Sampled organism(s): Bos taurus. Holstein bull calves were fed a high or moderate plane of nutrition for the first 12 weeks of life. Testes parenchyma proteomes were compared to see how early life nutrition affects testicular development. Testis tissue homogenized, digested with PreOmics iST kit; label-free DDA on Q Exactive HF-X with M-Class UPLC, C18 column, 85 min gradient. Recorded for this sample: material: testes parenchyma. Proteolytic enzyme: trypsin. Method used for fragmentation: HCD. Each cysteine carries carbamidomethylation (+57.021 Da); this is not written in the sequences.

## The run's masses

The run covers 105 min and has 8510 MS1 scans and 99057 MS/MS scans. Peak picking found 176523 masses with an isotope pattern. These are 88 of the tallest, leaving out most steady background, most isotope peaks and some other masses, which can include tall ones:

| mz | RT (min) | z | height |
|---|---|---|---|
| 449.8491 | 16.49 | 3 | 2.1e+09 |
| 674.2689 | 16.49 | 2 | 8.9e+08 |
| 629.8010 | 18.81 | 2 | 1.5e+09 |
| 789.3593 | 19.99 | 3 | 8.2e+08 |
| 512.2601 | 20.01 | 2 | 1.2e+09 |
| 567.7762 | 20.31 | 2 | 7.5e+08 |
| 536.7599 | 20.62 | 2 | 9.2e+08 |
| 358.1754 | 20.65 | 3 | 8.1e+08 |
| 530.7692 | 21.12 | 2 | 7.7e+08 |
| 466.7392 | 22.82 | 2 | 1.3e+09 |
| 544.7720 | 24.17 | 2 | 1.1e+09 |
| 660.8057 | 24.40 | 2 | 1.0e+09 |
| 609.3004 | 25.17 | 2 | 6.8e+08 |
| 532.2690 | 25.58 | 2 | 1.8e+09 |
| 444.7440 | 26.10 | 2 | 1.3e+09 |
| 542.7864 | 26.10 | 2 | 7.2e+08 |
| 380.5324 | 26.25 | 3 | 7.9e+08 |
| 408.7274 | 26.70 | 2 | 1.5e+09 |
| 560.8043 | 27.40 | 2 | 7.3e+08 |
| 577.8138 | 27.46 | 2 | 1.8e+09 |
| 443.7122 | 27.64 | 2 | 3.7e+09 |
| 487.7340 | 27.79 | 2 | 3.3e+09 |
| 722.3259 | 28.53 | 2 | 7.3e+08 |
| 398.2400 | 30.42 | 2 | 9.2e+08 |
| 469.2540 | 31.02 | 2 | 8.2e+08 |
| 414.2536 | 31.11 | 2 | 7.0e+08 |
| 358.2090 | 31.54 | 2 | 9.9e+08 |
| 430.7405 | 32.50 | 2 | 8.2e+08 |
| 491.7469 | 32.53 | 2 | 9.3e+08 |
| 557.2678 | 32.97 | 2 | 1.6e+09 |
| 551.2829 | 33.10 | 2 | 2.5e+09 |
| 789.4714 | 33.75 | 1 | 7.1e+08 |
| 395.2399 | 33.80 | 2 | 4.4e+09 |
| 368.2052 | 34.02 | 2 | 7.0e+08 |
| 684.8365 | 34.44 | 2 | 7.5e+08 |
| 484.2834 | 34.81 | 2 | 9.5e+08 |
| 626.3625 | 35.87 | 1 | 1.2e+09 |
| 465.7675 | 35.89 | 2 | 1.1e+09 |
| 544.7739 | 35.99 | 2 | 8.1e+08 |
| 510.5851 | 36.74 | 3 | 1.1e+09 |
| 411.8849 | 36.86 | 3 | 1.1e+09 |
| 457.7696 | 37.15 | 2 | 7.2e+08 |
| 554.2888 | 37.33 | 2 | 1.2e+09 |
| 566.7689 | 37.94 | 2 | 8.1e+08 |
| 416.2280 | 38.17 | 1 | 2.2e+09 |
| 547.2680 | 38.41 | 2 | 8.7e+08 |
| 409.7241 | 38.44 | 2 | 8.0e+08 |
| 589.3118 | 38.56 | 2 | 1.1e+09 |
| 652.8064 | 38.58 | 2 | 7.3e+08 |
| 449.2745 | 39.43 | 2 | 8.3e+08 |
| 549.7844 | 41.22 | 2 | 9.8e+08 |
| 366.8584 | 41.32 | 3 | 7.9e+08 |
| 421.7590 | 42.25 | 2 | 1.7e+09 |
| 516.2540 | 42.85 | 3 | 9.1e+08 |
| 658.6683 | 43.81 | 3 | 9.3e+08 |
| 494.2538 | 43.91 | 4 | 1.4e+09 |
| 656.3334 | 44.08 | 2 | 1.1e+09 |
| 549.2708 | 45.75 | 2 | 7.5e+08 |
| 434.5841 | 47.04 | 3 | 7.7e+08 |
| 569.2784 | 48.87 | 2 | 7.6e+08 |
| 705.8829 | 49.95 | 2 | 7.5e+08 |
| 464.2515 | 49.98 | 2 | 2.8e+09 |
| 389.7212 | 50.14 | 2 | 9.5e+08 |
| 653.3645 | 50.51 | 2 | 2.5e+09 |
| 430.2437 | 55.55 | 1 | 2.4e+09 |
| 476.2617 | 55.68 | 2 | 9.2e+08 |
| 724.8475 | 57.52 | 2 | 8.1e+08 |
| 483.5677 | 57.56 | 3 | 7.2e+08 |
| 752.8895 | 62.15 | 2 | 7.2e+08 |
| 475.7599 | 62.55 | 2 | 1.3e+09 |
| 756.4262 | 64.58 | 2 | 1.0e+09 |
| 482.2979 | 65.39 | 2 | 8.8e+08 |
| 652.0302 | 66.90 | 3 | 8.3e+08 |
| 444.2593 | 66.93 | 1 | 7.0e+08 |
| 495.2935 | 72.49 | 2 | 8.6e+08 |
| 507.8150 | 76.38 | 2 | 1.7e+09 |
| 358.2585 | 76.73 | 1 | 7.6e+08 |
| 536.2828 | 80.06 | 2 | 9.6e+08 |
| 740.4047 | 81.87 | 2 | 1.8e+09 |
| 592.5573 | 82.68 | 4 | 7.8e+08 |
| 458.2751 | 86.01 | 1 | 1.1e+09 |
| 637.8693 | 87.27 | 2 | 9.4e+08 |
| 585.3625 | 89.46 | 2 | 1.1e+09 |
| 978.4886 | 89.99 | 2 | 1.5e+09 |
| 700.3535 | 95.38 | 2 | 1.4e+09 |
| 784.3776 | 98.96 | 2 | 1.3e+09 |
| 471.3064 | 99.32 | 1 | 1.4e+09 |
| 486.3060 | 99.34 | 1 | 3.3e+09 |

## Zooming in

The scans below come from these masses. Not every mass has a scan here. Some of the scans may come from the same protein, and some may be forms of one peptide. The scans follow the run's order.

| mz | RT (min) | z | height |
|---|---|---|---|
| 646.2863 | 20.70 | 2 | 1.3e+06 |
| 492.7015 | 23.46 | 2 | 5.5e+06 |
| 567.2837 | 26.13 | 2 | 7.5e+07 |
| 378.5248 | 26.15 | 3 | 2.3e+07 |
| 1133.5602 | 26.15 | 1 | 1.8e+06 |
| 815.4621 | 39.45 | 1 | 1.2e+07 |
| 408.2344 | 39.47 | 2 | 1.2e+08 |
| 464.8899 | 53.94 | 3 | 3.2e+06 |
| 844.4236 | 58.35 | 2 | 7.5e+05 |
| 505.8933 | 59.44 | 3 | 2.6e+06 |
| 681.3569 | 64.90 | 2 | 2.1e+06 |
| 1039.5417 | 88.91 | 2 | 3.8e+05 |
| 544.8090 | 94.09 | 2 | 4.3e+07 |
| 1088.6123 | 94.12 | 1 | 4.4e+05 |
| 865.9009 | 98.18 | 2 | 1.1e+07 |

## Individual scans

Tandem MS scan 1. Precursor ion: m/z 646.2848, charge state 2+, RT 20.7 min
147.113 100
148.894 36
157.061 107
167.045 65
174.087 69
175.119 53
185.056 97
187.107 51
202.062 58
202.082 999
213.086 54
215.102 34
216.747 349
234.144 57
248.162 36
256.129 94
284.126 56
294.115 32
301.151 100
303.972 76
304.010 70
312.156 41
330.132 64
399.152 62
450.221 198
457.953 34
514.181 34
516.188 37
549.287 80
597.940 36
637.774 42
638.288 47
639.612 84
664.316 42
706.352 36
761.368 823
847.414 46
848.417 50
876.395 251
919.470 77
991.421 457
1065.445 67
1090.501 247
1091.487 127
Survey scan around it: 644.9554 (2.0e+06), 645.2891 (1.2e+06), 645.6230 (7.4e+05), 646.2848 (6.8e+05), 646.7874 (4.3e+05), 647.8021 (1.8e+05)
What each peak is: 147.113 = y1; 234.144 = y2; 450.221 = y4; 549.287 = y5; 664.316 = y6; 761.368 = y7; 876.395 = y8; 991.421 = y9; 202.082 = b2; 301.151 = b3; 185.056 = b2-17; 284.126 = b3-17; 399.152 = b4-17; 514.181 = b5-17; 174.087 = a2; 637.774 = prec-17^2+; 187.107 = int(VS); 213.086 = int(DP); 215.102 = int(VD); 312.156 = int(PDV); 330.132 = int(VDD)
Best candidate: SNVDDPDVSESK, probability 0.99
Source protein: protein acetyllysine N-acetyltransferase (SIRT1, F1MQB8)

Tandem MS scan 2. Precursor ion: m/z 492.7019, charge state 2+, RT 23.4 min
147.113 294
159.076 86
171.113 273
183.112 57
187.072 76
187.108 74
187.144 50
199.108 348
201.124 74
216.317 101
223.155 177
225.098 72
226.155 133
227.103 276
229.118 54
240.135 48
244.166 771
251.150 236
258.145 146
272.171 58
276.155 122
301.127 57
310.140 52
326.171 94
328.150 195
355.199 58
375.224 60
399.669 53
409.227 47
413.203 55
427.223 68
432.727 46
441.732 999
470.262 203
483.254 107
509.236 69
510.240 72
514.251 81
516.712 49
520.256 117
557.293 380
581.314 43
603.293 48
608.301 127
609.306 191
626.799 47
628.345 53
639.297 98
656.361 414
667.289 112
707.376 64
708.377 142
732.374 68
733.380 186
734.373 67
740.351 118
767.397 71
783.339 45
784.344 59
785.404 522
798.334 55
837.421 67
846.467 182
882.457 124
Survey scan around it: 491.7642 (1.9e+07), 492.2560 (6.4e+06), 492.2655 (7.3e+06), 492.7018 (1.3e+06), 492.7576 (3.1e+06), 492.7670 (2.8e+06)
What each peak is: 147.113 = y1; 520.256 = y5; 667.289 = y6; 798.334 = y7; 399.669 = y7^2+; 187.072 = b2; 187.108 = y2-17; 603.293 = y6-64; 159.076 = a2
Best candidate: DAMM(ox)AMNGK, probability 0.85 or other, probability 0.15
Source protein: Cold-inducible RNA-binding protein (CIRBP, A0AAA9RVN6)
Further peaks fit a co-eluting peptide: TPEVSPEPK (2+, m/z 492.26): 199.108 = b2; 244.166 = y2; 328.150 = b3; 427.223 = b4; 470.262 = y4; 514.251 = b5; 557.293 = y5; 656.361 = y6; 740.351 = b7; 785.404 = y7; 882.457 = y8

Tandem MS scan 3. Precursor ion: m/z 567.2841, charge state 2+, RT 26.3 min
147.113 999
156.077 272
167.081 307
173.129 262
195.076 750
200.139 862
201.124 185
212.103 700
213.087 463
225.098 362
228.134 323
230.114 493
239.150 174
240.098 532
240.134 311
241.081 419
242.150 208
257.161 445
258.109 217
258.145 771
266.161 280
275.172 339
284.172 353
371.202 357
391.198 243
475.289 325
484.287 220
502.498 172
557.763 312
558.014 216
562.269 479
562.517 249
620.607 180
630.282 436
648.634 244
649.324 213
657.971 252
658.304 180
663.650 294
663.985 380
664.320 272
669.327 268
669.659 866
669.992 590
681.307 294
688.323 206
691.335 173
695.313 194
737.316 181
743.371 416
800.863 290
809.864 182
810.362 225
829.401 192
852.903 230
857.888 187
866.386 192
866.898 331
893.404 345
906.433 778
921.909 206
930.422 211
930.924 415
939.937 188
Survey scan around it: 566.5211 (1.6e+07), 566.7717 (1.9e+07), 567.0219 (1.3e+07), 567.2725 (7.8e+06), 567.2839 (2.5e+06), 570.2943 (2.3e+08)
What each peak is: 147.113 = y1; 630.282 = y6; 743.371 = y7; 906.433 = y8; 228.134 = b2; 391.198 = b3; 200.139 = a2
Best candidate: NLYLGHSSDK, probability 0.90
Source protein: Haptoglobin (HP, Q2TBU0)

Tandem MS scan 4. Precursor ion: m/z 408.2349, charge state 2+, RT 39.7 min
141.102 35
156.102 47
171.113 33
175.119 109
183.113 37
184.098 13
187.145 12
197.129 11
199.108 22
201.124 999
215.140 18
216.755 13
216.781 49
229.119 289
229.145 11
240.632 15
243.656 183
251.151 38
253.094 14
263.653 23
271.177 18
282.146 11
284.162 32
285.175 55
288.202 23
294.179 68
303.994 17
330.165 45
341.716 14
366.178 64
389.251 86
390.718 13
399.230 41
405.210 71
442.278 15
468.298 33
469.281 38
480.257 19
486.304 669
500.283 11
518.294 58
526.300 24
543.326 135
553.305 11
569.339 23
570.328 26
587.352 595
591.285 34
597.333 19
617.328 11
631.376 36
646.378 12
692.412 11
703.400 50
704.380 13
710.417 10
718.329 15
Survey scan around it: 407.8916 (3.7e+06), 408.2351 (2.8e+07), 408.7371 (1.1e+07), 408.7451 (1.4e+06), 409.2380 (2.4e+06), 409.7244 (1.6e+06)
What each peak is: 175.119 = y1; 288.202 = y2; 389.251 = y3; 486.304 = y4; 243.656 = y4^2+; 587.352 = y5; 294.179 = y5^2+; 229.119 = b2; 330.165 = b3; 271.177 = y2-17; 468.298 = y4-18; 469.281 = y4-17; 569.339 = y5-18; 570.328 = y5-17; 285.175 = y5-18^2+; 341.716 = y6-18^2+; 201.124 = a2; 399.230 = prec-18^2+; 171.113 = int(TP-28); 187.145 = int(IT-28); 197.129 = int(IT-18); 199.108 = int(TP); 215.140 = int(IT)
Best candidate: DITPTLR, probability 0.95
Source protein: Haptoglobin (HP, Q2TBU0)

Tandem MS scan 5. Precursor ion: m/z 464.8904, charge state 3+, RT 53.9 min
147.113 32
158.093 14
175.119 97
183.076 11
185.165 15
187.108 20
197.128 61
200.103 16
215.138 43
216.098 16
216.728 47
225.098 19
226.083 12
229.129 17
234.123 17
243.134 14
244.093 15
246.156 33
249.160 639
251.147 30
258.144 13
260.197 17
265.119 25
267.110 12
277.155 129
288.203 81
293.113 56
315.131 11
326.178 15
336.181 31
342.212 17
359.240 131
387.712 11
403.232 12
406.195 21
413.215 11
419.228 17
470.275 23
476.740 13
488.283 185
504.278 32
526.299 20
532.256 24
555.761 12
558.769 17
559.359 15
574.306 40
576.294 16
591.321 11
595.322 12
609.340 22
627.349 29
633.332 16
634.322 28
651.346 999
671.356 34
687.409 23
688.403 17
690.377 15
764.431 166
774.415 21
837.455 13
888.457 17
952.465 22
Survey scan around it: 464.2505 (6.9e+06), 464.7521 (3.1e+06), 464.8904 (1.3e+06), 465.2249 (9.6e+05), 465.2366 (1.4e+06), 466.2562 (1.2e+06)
What each peak is: 147.113 = y1; 260.197 = y2; 526.299 = y4; 627.349 = y5; 774.415 = y6; 387.712 = y6^2+; 888.457 = y7; 244.093 = b2; 609.340 = y5-18; 226.083 = b2-18; 216.098 = a2
Best candidate: NENFNFTEHLK, probability 0.90
Source protein: Haptoglobin (HP, Q2TBU0)

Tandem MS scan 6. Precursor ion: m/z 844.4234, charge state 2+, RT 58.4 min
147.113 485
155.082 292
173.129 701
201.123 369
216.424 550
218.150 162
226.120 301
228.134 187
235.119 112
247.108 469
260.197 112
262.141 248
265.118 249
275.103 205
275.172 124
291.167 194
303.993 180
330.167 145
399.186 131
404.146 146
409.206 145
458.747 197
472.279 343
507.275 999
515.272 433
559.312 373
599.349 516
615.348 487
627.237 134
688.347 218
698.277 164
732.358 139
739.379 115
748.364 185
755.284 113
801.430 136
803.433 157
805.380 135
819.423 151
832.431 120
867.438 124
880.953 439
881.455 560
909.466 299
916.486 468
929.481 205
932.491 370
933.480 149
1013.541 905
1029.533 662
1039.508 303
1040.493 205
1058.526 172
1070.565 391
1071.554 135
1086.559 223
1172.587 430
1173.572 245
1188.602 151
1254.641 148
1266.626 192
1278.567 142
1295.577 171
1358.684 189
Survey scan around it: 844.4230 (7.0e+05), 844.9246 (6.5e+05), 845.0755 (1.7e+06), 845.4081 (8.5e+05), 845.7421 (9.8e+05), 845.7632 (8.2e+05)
What each peak is: 147.113 = y1; 260.197 = y2; 472.279 = y4; 559.312 = y5; 688.347 = y6; 801.430 = y7; 929.481 = y8; 1058.526 = y9; 1172.587 = y10; 1358.684 = y12; 201.123 = b2; 330.167 = b3; 1254.641 = y11-17; 399.186 = b4-18; 173.129 = a2
Best candidate: SIESVNEQLESPDLK, probability 0.99
Source protein: protein acetyllysine N-acetyltransferase (SIRT1, F1MQB8)

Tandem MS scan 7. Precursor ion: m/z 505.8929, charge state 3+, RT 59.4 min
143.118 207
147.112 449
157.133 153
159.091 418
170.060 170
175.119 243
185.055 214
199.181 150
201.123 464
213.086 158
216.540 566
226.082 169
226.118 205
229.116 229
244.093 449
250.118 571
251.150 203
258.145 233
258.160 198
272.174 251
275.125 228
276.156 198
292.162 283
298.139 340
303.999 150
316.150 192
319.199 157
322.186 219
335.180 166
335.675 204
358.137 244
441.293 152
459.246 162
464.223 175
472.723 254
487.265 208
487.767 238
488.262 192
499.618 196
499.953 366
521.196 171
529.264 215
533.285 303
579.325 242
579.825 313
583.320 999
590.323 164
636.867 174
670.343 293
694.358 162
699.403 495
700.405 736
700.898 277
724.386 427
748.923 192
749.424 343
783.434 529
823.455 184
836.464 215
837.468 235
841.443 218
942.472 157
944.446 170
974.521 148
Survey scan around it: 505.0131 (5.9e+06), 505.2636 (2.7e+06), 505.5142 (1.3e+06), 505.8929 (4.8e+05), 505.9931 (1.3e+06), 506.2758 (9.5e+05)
What each peak is: none made
Best candidate: none found

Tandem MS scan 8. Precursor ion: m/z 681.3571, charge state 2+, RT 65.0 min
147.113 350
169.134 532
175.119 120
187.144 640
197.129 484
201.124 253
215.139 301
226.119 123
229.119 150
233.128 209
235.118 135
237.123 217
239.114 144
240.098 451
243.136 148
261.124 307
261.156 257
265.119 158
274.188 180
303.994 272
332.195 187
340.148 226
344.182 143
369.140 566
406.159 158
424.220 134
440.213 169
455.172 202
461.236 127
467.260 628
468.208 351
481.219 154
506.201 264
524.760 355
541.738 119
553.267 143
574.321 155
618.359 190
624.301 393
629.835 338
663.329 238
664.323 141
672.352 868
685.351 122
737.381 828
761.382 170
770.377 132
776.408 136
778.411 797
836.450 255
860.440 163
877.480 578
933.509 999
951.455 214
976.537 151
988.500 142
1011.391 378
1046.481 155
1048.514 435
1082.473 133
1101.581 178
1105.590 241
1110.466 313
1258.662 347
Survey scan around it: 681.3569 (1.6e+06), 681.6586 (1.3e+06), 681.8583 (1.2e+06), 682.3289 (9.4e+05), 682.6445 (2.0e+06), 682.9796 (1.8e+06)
What each peak is: 147.113 = y1; 261.156 = y2; 332.195 = y3; 461.236 = y4; 574.321 = y5; 778.411 = y7; 877.480 = y8; 1105.590 = y10; 761.382 = y7-17; 239.114 = b2-18; 240.098 = b2-17; 369.140 = b3-17; 468.208 = b4-17; 624.301 = b6-17; 770.377 = b7-18; 672.352 = prec-18^2+
Best candidate: QQEVVGFLEANK, probability 0.99
Source protein: SH3 domain binding glutamate rich protein (SH3BGR, A0AAA9TVI1)

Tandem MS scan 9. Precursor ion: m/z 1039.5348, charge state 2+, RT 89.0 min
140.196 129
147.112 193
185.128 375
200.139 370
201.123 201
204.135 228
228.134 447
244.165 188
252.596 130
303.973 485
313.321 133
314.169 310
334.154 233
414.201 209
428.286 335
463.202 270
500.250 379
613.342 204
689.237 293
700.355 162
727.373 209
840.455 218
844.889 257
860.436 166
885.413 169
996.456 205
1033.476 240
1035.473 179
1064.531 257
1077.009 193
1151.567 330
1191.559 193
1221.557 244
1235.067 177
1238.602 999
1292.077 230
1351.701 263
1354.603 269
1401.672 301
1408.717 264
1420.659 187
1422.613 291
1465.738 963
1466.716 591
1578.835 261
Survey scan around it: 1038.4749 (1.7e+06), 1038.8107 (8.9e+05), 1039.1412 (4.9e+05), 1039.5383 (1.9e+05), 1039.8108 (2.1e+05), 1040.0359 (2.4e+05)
What each peak is: 147.112 = y1; 428.286 = y4; 1064.531 = y11; 1151.567 = y12; 1238.602 = y13; 1351.701 = y14; 1408.717 = y15; 1465.738 = y16; 1578.835 = y17; 185.128 = b2; 314.169 = b3; 500.250 = b4; 613.342 = b5; 727.373 = b7; 840.455 = b8; 1221.557 = y13-17; 201.123 = int(IS); 228.134 = int(LGG)
Best candidate: ALEWLGGISSGGSTGYNPALK, probability 0.75 or other, probability 0.25

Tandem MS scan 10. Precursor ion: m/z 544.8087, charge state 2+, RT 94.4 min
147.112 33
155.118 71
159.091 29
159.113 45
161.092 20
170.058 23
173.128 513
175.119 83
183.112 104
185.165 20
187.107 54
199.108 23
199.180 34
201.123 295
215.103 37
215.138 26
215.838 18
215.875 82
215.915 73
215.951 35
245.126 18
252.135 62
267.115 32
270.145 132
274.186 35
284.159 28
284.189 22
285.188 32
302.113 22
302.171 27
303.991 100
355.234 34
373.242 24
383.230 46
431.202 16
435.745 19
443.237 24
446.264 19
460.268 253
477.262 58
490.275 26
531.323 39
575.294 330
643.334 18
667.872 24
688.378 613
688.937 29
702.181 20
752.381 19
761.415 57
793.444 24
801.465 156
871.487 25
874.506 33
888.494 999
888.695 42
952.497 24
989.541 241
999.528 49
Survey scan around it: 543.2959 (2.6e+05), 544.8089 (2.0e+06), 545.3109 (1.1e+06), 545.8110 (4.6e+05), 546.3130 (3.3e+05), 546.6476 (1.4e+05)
What each peak is: 175.119 = y1; 274.186 = y2; 460.268 = y3; 575.294 = y4; 688.378 = y5; 801.465 = y6; 888.494 = y7; 989.541 = y8; 201.123 = b2; 443.237 = y3-17; 435.745 = y7-18^2+; 183.112 = b2-18; 270.145 = b3-18; 383.230 = b4-18; 173.128 = a2; 284.159 = int(TSI-18); 302.113 = int(DW); 302.171 = int(TSI); 159.091 = immonium W
Best candidate: VTSILDWVR, probability 0.99
Source protein: Haptoglobin (HP, Q2TBU0)

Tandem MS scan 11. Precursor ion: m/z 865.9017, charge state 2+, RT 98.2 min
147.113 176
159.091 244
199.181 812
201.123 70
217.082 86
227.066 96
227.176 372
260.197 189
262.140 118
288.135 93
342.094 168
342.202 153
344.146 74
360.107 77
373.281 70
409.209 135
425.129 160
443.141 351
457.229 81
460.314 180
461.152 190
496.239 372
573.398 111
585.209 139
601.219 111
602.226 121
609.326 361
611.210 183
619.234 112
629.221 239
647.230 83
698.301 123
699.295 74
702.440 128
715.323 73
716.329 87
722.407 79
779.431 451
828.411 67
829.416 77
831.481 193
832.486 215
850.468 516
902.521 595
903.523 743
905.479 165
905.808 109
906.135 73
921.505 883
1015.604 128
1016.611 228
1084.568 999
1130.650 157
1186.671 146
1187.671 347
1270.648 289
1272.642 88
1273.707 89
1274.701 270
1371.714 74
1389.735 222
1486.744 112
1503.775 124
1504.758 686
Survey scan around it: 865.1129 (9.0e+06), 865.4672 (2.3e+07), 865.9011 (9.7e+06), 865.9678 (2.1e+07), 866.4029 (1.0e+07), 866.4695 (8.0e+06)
What each peak is: 147.113 = y1; 262.140 = y2; 409.209 = y3; 496.239 = y4; 609.326 = y5; 722.407 = y6; 779.431 = y7; 850.468 = y8; 921.505 = y9; 1084.568 = y10; 1270.648 = y11; 360.107 = b3; 461.152 = b4; 647.230 = b5; 227.066 = b2-18; 342.094 = b3-18; 443.141 = b4-18; 629.221 = b5-18; 217.082 = a2; 619.234 = a5; 201.123 = int(LS); 288.135 = int(TW); 159.091 = immonium W
Best candidate: EDDTWYAAGILSFDK, probability 0.99
Source protein: Haptoglobin (HP, Q2TBU0)
Further peaks fit a co-eluting peptide: LLDDSGNIAEELSILK (2+, m/z 865.47): 227.176 = b2; 260.197 = y2; 342.202 = b3; 373.281 = y3; 457.229 = b4; 460.314 = y4; 573.398 = y5; 702.440 = y6; 715.323 = b7; 828.411 = b8; 831.481 = y7; 902.521 = y8; 1015.604 = y9; 1186.671 = y11; 1273.707 = y12

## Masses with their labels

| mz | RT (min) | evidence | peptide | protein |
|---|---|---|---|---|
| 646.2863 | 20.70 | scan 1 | SNVDDPDVSESK | SIRT1 |
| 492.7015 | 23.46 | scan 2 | DAMM(ox)AMNGK | CIRBP |
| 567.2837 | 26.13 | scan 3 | NLYLGHSSDK | HP |
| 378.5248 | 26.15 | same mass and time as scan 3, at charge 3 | NLYLGHSSDK | HP |
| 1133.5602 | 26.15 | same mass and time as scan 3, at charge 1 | NLYLGHSSDK | HP |
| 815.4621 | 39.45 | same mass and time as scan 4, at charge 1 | DITPTLR | HP |
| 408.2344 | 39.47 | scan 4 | DITPTLR | HP |
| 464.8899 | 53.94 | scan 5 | NENFNFTEHLK | HP |
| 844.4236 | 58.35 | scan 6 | SIESVNEQLESPDLK | SIRT1 |
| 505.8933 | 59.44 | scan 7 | unlabelled | - |
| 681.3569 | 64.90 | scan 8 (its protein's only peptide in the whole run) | QQEVVGFLEANK | SH3BGR (rests on one peptide) |
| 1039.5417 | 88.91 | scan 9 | ALEWLGGISSGGSTGYNPALK (uncertain) | - |
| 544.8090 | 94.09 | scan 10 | VTSILDWVR | HP |
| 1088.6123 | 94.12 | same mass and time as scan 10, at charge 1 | VTSILDWVR | HP |
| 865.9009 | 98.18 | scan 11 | EDDTWYAAGILSFDK | HP |

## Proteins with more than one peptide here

- Scans 1 and 6: 2 peptides of protein acetyllysine N-acetyltransferase (SIRT1, F1MQB8). These scans cover residues 536-547 and 563-577 of its 723 residues.
- Scans 3, 4, 5, 10 and 11: 5 peptides of Haptoglobin (HP, Q2TBU0). These scans cover residues 198-207, 211-217, 282-292, 360-374 and 387-395 of its 401 residues.